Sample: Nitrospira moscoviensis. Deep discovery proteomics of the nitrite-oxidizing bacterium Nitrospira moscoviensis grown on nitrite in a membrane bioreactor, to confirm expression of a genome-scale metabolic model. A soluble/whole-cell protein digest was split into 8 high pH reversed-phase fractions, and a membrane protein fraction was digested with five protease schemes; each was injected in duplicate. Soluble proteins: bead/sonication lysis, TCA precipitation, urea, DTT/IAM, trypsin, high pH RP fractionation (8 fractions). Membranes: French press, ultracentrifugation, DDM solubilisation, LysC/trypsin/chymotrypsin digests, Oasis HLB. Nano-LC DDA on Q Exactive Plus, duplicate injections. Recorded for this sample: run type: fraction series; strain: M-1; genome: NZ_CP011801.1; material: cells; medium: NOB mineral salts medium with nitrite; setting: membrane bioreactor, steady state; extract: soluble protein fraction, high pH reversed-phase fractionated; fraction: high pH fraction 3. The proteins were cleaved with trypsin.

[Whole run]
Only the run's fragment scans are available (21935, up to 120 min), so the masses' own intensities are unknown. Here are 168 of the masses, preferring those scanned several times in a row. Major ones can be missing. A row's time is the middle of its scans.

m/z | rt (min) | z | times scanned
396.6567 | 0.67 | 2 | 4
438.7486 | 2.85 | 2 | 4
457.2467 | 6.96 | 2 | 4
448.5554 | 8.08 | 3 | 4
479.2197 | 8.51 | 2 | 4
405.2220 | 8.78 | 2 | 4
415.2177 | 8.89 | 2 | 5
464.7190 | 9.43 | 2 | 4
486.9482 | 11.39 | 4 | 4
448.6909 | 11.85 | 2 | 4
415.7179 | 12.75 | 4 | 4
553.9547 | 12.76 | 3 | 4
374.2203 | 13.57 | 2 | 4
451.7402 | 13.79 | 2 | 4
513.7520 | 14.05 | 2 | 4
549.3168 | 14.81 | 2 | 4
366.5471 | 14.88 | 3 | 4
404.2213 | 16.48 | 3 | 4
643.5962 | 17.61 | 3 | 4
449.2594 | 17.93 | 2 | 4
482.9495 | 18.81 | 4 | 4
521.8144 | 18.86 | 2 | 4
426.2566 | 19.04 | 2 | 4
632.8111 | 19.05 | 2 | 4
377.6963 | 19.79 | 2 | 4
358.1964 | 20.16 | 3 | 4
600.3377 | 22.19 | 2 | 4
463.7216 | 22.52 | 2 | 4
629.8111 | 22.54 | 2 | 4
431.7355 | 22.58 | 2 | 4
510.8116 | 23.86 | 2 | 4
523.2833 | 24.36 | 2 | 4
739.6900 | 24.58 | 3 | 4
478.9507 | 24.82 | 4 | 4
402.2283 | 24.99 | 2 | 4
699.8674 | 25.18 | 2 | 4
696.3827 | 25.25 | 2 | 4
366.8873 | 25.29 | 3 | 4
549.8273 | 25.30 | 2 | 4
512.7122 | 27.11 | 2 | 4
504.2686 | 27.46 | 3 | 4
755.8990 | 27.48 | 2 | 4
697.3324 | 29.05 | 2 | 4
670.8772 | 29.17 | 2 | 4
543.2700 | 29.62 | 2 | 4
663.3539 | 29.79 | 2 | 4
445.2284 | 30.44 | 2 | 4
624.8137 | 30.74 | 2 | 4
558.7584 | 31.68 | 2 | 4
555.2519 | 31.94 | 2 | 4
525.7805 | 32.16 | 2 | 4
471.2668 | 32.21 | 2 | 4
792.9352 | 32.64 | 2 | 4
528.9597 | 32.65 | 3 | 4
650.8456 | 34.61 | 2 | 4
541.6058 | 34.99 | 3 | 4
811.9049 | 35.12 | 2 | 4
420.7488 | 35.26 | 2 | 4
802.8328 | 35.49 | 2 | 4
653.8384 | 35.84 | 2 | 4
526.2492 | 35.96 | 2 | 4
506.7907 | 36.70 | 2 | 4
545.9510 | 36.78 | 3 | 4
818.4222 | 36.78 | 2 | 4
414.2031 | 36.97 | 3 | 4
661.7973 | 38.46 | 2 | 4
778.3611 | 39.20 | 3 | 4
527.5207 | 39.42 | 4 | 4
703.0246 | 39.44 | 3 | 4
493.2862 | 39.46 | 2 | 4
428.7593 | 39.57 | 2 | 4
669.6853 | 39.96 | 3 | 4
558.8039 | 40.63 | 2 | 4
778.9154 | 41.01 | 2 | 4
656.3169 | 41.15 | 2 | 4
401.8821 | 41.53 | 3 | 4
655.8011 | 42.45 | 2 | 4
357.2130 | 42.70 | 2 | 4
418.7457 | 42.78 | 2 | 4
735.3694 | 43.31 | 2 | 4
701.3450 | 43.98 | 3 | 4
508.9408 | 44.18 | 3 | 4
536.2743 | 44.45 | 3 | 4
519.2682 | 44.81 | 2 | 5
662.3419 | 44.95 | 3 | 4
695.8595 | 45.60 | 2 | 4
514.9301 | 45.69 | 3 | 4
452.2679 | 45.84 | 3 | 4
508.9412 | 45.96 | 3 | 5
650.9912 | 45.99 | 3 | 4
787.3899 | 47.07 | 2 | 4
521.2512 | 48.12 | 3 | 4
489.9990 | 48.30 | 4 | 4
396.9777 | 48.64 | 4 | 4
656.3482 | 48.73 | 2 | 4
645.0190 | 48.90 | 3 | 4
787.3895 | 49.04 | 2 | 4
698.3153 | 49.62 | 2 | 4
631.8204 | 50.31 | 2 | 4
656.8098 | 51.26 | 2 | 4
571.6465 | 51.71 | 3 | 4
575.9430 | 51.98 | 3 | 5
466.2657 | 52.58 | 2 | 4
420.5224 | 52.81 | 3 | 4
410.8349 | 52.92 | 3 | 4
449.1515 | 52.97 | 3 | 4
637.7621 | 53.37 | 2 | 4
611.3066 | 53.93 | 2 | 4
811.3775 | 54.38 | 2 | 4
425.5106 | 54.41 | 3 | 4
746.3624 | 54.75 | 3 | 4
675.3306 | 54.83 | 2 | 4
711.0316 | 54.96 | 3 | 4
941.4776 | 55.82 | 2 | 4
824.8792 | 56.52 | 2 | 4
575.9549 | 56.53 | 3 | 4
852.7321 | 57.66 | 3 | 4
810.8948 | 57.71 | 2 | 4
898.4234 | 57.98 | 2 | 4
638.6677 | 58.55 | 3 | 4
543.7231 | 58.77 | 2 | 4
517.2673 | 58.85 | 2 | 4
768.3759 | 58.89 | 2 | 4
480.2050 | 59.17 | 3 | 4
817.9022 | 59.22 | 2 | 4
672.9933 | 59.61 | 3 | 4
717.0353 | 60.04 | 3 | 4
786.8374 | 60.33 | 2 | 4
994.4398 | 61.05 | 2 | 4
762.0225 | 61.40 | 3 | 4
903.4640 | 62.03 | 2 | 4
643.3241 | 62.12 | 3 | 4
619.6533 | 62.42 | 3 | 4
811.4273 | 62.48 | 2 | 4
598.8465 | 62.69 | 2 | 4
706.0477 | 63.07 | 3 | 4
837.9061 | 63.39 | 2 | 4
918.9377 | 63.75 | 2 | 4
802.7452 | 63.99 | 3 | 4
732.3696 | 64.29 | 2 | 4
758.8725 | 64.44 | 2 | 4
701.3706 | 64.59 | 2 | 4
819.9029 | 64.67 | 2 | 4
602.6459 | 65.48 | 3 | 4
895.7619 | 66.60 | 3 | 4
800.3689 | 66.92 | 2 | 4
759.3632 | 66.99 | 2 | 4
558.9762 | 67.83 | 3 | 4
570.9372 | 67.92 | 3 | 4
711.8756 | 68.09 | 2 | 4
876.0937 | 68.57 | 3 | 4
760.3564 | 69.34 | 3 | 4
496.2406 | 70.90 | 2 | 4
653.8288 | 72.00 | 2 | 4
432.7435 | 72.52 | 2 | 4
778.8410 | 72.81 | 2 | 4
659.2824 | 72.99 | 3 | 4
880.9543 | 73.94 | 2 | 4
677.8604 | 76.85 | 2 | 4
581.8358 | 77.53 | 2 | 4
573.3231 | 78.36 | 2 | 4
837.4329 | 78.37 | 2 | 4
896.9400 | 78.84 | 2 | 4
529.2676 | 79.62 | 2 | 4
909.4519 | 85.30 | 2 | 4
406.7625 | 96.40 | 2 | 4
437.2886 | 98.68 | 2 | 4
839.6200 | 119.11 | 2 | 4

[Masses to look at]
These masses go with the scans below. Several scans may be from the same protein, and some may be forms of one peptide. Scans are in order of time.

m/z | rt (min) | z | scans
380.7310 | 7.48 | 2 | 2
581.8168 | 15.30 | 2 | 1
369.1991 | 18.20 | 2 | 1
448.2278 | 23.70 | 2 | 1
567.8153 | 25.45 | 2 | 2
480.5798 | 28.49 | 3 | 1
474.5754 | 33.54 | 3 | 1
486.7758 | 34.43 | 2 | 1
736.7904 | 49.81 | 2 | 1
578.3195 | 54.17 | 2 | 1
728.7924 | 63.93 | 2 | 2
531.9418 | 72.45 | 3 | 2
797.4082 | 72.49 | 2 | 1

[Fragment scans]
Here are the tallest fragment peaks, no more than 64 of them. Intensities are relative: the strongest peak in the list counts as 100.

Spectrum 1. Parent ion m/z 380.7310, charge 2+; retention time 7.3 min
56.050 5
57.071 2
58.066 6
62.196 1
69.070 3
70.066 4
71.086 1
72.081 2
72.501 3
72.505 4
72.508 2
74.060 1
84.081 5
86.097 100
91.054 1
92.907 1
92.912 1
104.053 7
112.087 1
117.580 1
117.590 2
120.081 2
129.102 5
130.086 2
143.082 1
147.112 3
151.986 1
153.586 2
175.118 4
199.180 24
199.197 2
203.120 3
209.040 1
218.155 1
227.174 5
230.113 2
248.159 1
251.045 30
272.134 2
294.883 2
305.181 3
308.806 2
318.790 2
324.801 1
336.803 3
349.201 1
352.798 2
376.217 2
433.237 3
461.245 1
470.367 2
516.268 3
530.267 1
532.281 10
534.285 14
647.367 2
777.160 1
First choice: ILTGAGTK
Estimated probability: 99%
Source protein: UPF0301 protein NITMOv2_3594 (NITMOv2_3594, A0A0K2GGC1)
Ions assigned:
86.097	L/I immonium
199.180	a2
534.285	y6
84.081	K-NH3 immonium
227.174	b2
129.102	y1-H2O
147.112	y1
305.181	y3
433.237	y5
376.217	y4
230.113	int TGA
647.367	y7
130.086	y1-NH3
248.159	y2
74.060	T immonium

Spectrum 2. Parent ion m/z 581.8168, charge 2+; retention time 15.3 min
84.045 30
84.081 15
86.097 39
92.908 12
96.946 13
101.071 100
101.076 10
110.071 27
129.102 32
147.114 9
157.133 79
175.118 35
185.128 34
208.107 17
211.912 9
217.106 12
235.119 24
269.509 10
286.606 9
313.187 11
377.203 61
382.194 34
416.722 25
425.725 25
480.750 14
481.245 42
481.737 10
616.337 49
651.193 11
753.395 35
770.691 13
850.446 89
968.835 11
First choice: AIQPHGAAIER
Estimated probability: 99%
Source protein: ornithine cyclodeaminase (NITMOv2_0476, A0A0K2G8K6)
Ions assigned:
101.071	Q immonium
850.446	y8
157.133	a2
377.203	y7++
616.337	y6
481.245	y9-NH3++
86.097	L/I immonium
753.395	y7
175.118	y1
185.128	b2
84.045	E-H2O immonium
110.071	H immonium
416.722	y8-H2O++
425.725	y8++
235.119	int PH
480.750	y9-H2O++
313.187	b3

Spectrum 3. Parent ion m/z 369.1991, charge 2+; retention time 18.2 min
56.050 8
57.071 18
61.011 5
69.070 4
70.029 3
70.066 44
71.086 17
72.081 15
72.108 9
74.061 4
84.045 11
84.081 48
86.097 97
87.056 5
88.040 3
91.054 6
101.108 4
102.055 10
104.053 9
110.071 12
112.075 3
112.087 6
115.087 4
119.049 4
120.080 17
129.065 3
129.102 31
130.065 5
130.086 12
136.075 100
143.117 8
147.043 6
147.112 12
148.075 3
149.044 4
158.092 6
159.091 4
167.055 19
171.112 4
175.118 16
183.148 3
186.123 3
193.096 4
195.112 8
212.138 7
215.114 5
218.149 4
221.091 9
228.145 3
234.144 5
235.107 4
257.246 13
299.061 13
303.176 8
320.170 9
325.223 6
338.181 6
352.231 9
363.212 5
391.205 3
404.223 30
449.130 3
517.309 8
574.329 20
First choice: YGLTAGR
Estimated probability: 75%
Lower-ranked matches: YGITAGR (confidence 10%); none of these (confidence 15%)
These differ only by I and L, which have the same mass.
Source protein: ornithine cyclodeaminase (NITMOv2_0476, A0A0K2G8K6)
Ions assigned for the first candidate:
136.075	Y immonium
86.097	L/I immonium
404.223	y4
574.329	y6
175.118	y1
221.091	b2
517.309	y5
303.176	y3
158.092	y1-NH3
112.087	R-NH3 immonium
215.114	y2-NH3
74.061	T immonium
193.096	a2

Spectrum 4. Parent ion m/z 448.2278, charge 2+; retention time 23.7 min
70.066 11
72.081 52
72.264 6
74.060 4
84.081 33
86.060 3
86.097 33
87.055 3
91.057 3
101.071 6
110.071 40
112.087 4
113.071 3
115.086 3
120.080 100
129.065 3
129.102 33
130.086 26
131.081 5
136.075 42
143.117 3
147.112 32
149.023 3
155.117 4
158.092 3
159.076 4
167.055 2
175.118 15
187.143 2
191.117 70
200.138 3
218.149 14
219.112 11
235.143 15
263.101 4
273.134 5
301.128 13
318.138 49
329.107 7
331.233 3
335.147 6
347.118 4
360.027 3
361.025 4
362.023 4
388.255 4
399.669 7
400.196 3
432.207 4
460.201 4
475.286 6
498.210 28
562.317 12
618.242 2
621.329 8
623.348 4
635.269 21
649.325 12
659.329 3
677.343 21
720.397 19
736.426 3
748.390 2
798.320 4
First choice: AFDSSGLAK
Estimated probability: 99%
Source protein: Uncharacterized protein (NITMOv2_0428, A0A0K2G7L1)
Ions assigned:
120.080	F immonium
191.117	a2
84.081	K-NH3 immonium
129.102	y1-H2O
86.097	L/I immonium
147.112	y1
130.086	y1-NH3
677.343	y7
218.149	y2
562.317	y6
219.112	b2
475.286	y5
347.118	int DSSG
388.255	y4
331.233	y3
200.138	y2-H2O
659.329	y7-H2O

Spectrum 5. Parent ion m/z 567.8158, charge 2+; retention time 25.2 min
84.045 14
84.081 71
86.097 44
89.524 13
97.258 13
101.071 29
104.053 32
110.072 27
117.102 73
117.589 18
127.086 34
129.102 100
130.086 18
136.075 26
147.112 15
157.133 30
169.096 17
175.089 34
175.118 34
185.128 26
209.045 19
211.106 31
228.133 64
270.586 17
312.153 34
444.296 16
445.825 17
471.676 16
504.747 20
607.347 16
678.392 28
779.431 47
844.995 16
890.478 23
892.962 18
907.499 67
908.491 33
First choice: VQQTAYVVAR
Estimated probability: 99%
Source protein: DEAD-box ATP-dependent RNA helicase RhpA (deaD, A0A0K2GCU7)
Ions assigned:
907.499	y8
228.133	b2
779.431	y7
175.118	y1
211.106	b2-NH3
101.071	Q immonium
678.392	y6
136.075	Y immonium
890.478	y8-NH3
607.347	y5
444.296	y4
84.045	Q-NH3 immonium

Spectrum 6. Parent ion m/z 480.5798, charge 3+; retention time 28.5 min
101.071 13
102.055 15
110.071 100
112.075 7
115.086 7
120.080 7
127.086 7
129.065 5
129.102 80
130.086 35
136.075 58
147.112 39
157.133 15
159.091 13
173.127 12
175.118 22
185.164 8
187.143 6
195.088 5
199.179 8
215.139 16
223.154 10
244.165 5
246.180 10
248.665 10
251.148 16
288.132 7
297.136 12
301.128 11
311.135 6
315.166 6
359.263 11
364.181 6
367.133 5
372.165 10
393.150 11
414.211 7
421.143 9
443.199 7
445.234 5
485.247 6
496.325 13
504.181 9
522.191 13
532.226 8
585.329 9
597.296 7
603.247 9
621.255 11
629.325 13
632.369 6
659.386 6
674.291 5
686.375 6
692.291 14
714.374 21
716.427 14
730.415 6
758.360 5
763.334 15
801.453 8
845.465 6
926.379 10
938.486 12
First choice: EN[+0.9840]GHTVAAYHLVK
Estimated probability: 90%
Source protein: Molybdenum cofactor biosynthesis protein B (moaB, A0A0K2GB33)
Ions assigned:
110.071	H immonium
129.102	y1-H2O
136.075	Y immonium
147.112	y1
130.086	y1-NH3
251.148	int HL
763.334	b8-H2O
102.055	a1
692.291	b7-H2O
496.325	y4
522.191	b5-H2O
621.255	b6-H2O
359.263	y3
301.128	int YH
246.180	y2
248.665	y4++
372.165	int AYH
223.154	int HL-CO
421.143	b4-H2O
532.226	b10-H2O++
801.453	y7
443.199	int AAYH
414.211	int YHL
311.135	b6-H2O++
659.386	y5
730.415	y6
485.247	int AYHL
195.088	int GH

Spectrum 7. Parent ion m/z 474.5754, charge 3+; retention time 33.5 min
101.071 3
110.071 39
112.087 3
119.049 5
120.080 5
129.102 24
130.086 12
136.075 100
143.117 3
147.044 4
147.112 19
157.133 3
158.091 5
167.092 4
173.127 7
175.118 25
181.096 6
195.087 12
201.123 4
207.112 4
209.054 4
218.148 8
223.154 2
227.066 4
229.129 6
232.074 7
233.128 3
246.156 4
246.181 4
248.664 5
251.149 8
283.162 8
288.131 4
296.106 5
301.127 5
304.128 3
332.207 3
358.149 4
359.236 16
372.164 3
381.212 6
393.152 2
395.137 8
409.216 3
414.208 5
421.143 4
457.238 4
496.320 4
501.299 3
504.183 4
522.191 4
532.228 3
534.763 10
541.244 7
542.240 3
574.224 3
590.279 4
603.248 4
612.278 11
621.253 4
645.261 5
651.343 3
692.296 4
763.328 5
Relative to scan 6, the neutral mass is about 18.01 Da lighter. Recurring here: that scan's y1, y2, y4 and y4++.
First choice: EN[-17.0265]GHTVAAYHLVK
Estimated probability: 75%
Lower-ranked matches: none of these (confidence 25%)
Source protein: Molybdenum cofactor biosynthesis protein B (moaB, A0A0K2GB33), if the peptide is right
Ions assigned:
136.075	Y immonium
110.071	H immonium
129.102	y1-H2O
147.112	y1
130.086	y1-NH3
195.087	int GH
251.149	int HL
173.127	int TV-CO
414.208	int YHL
763.328	b8
301.127	int YH
248.664	y4++
621.253	b6
246.181	y2
603.248	b6-H2O
522.191	b5
209.054	b2-H2O
504.183	b5-H2O
496.320	y4
167.092	int GH-CO
692.296	b7
201.123	int TV
227.066	b2
421.143	b4
372.164	int AYH
409.216	int HTVA
501.299	y9++
532.228	b10++
223.154	int HL-CO
393.152	a4

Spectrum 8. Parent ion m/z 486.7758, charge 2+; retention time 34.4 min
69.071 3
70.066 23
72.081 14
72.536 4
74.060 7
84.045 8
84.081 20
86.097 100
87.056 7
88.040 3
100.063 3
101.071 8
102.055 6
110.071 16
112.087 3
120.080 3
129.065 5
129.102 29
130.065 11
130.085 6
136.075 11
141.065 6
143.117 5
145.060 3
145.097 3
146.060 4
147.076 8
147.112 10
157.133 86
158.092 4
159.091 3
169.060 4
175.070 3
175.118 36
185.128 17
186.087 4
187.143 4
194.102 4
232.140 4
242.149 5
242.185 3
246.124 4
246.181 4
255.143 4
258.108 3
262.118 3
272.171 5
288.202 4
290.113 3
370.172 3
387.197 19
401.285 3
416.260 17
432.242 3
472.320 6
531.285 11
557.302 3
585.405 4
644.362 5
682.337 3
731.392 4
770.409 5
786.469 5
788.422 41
First choice: AIGSIDAAVR
Estimated probability: 99%
Source protein: ornithine cyclodeaminase (NITMOv2_0476, A0A0K2G8K6)
Ions assigned:
86.097	L/I immonium
157.133	a2
788.422	y8
175.118	y1
185.128	b2
416.260	y4
72.081	V immonium
531.285	y5
242.149	b3
770.409	y8-H2O
158.092	y1-NH3
145.060	int GS
258.108	int DAA
88.040	D immonium
112.087	R-NH3 immonium

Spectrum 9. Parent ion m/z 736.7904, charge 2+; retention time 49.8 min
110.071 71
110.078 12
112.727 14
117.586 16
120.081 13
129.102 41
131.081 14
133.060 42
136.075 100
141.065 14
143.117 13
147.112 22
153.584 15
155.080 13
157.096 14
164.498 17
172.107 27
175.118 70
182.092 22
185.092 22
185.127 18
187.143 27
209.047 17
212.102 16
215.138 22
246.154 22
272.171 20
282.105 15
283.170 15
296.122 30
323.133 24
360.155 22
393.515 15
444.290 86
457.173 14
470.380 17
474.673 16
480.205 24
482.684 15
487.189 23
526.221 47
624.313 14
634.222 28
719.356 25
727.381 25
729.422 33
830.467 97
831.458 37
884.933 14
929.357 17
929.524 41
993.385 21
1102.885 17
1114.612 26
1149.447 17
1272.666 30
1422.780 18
First choice: HYADM[+15.9949]PFDPSYN
Estimated probability: 90%
Source protein: UPF0301 protein NITMOv2_3594 (NITMOv2_3594, A0A0K2GGC1)
Ions assigned:
136.075	Y immonium
110.071	H immonium
133.060	y1
296.122	y2
634.222	b5
480.205	y4
487.189	b4
360.155	int PFD
120.081	F immonium
Likely also present: QAGTNAVTVADGVIR (2+, m/z 736.40): y1 175.118, y4 444.290, y7 729.422, y8 830.467, y11 1114.612

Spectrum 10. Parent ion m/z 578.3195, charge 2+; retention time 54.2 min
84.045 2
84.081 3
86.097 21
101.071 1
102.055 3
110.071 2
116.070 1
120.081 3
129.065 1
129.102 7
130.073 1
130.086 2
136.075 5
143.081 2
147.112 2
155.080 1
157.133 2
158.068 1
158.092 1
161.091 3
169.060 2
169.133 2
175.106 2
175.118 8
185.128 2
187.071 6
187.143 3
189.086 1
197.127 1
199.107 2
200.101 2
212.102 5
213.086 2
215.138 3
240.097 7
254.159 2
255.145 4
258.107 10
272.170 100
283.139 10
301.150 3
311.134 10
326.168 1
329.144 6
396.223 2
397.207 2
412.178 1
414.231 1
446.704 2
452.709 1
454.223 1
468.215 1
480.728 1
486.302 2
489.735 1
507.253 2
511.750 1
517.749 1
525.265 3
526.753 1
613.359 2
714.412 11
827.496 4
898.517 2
First choice: EGAAITILDPR
Estimated probability: 99%
Source protein: DEAD-box ATP-dependent RNA helicase RhpA (deaD, A0A0K2GCU7)
Ions assigned:
272.170	y2
86.097	L/I immonium
714.412	y6
311.134	b4-H2O
258.107	b3
175.118	y1
240.097	b3-H2O
187.071	b2
329.144	b4
827.496	y7
255.145	y2-NH3
215.138	int IT
525.265	b6-H2O
301.150	a4
187.143	int IT-CO
102.055	a1
613.359	y5
157.133	int AI-CO
84.045	E-H2O immonium
169.060	b2-H2O
254.159	y2-H2O
143.081	int AA
213.086	int DP
185.128	int AI
200.101	int GAA
326.168	int LDP
197.127	int IT-H2O
158.092	y1-NH3
101.071	int GA-CO
129.065	int GA

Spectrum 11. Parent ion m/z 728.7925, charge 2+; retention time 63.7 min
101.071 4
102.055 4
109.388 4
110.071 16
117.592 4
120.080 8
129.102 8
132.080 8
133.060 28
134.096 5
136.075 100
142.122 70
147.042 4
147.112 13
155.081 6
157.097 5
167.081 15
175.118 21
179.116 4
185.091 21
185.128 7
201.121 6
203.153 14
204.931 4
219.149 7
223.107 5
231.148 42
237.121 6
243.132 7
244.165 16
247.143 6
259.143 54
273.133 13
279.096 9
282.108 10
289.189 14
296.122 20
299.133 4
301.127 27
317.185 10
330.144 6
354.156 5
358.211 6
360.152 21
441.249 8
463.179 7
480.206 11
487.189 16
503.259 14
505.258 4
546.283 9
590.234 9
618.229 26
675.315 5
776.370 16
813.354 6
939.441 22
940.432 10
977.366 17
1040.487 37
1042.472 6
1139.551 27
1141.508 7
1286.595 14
Relative to scan 9, this peptide measures about 16.00 Da lighter. Recurring here: scan 9's b4, y1, y2 and y4. Moved by the same mass: that scan's b5 to 618.229.
First choice: HYADMPFDPSYN
Estimated probability: 99%
Source protein: UPF0301 protein NITMOv2_3594 (NITMOv2_3594, A0A0K2GGC1)
Ions assigned:
136.075	Y immonium
133.060	y1
301.127	b2
618.229	b5
360.152	int PFD
296.122	y2
977.366	b8
487.189	b4
110.071	H immonium
273.133	a2
480.206	y4
590.234	a5
279.096	y2-NH3
120.080	F immonium
463.179	y4-NH3
354.156	b3-H2O

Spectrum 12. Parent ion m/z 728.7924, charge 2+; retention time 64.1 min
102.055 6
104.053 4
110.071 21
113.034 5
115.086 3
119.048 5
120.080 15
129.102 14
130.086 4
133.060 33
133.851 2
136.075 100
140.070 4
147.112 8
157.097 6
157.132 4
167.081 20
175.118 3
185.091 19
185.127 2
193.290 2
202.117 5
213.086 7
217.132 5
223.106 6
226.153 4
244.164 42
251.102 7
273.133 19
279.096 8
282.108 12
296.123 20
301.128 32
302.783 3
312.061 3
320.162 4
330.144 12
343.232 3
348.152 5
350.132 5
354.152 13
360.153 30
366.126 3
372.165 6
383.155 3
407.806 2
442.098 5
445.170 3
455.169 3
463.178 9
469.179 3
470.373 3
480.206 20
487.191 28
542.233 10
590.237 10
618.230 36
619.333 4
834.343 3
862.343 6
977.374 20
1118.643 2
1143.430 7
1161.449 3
The same precursor as scan 11 and at about the same time. Recurring here: that scan's b2, b4, b5, b8, y1, y2 and y4.
First choice: HYADMPFDPSYN
Estimated probability: 99%
Source protein: UPF0301 protein NITMOv2_3594 (NITMOv2_3594, A0A0K2GGC1)
Ions assigned:
136.075	Y immonium
618.230	b5
133.060	y1
301.128	b2
360.153	int PFD
487.191	b4
110.071	H immonium
977.374	b8
296.123	y2
167.081	int PS-H2O
480.206	y4
185.091	int PS
273.133	a2
120.080	F immonium
354.152	b3-H2O
330.144	int PSY-H2O
590.237	a5
463.178	y4-NH3
279.096	y2-NH3
213.086	int DP
251.102	int SY
223.106	int SY-CO
157.097	int PS-CO
372.165	b3
862.343	b7
348.152	int PSY
350.132	int YAD
104.053	M immonium
469.179	b4-H2O
383.155	y3
366.126	y3-NH3

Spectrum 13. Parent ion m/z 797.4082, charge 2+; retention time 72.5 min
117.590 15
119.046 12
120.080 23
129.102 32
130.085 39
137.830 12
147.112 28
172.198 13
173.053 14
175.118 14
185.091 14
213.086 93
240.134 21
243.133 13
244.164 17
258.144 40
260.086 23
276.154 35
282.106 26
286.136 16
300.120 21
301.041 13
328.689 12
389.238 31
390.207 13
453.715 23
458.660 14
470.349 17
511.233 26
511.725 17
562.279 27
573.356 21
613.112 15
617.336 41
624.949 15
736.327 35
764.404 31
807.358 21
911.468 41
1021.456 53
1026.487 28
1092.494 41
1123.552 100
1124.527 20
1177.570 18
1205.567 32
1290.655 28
First choice: RDSTFEAVDALLEK
Estimated probability: 99%
Source protein: Molybdenum cofactor biosynthesis protein B (moaB, A0A0K2GB33)
Ions assigned:
1021.456	b9
1092.494	b10
258.144	y2-H2O
130.085	y1-NH3
736.327	b6
276.154	y2
1205.567	b11
129.102	y1-H2O
389.238	y3
147.112	y1
511.233	b9++
120.080	F immonium
453.715	b8++
807.358	b7
573.356	y5
286.136	int AVD
Likely also present: DGSPDPDFFLNQSR (2+, m/z 797.86): b2 173.053, y1 175.118, b3 260.086, y3 390.207, y5 617.336, y6 764.404, y7 911.468, y9 1123.552

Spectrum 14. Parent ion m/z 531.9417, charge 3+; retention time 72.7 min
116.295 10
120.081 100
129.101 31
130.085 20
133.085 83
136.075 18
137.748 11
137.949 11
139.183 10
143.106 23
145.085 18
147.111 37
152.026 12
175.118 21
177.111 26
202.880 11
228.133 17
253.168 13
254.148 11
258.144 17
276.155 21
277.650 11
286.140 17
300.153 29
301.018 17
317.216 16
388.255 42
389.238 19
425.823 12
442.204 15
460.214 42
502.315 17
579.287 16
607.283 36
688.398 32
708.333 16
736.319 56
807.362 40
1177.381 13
Same neutral mass as scan 13, at another charge and at about the same time. The peaks in common include scan 13's b6, b7, y1, y2 and y3.
First choice: RDSTFEAVDALLEK
Estimated probability: 99%
Source protein: Molybdenum cofactor biosynthesis protein B (moaB, A0A0K2GB33)
Ions assigned:
120.081	F immonium
736.319	b6
460.214	b4
807.362	b7
147.111	y1
607.283	b5
129.101	y1-H2O
300.153	int EAV
276.155	y2
130.085	y1-NH3
389.238	y3
258.144	y2-H2O
286.140	int AVD
708.333	a6
579.287	a5
442.204	b4-H2O

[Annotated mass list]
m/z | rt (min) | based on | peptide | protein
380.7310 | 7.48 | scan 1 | ILTGAGTK | UPF0301 protein NITMOv2_3594 (A0A0K2GGC1)
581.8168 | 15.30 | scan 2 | AIQPHGAAIER | ornithine cyclodeaminase (A0A0K2G8K6)
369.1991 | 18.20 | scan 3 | YGLTAGR (I or L uncertain) | ornithine cyclodeaminase (A0A0K2G8K6)
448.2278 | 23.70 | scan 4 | AFDSSGLAK | Uncharacterized protein (A0A0K2G7L1)
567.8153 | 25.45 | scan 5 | VQQTAYVVAR | deaD
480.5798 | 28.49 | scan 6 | EN[+0.9840]GHTVAAYHLVK | moaB
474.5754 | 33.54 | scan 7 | EN[-17.0265]GHTVAAYHLVK (uncertain) | moaB, if the peptide is right
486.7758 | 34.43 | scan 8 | AIGSIDAAVR | ornithine cyclodeaminase (A0A0K2G8K6)
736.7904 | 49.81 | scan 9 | HYADM[+15.9949]PFDPSYN | UPF0301 protein NITMOv2_3594 (A0A0K2GGC1)
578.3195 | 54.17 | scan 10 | EGAAITILDPR | deaD
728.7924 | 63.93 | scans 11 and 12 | HYADMPFDPSYN | UPF0301 protein NITMOv2_3594 (A0A0K2GGC1)
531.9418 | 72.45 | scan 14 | RDSTFEAVDALLEK | moaB
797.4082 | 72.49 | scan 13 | RDSTFEAVDALLEK | moaB

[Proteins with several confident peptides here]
- Scans 1, 9, 11 and 12: 2 peptides of UPF0301 protein NITMOv2_3594 (NITMOv2_3594, A0A0K2GGC1). These scans cover residues 110-117 and 175-186 of its 186 residues.
- Scans 2, 3 and 8: 3 peptides of ornithine cyclodeaminase (NITMOv2_0476, A0A0K2G8K6). These scans cover residues 69-79, 261-267 and 285-294 of its 414 residues.
- Scans 5 and 10: 2 peptides of DEAD-box ATP-dependent RNA helicase RhpA (deaD, A0A0K2GCU7). These scans cover residues 236-245 and 358-368 of its 576 residues.
- Scans 6, 13 and 14: 2 peptides of Molybdenum cofactor biosynthesis protein B (moaB, A0A0K2GB33). These scans cover residues 45-57 and 90-103 of its 170 residues. Scan 7 may belong here too.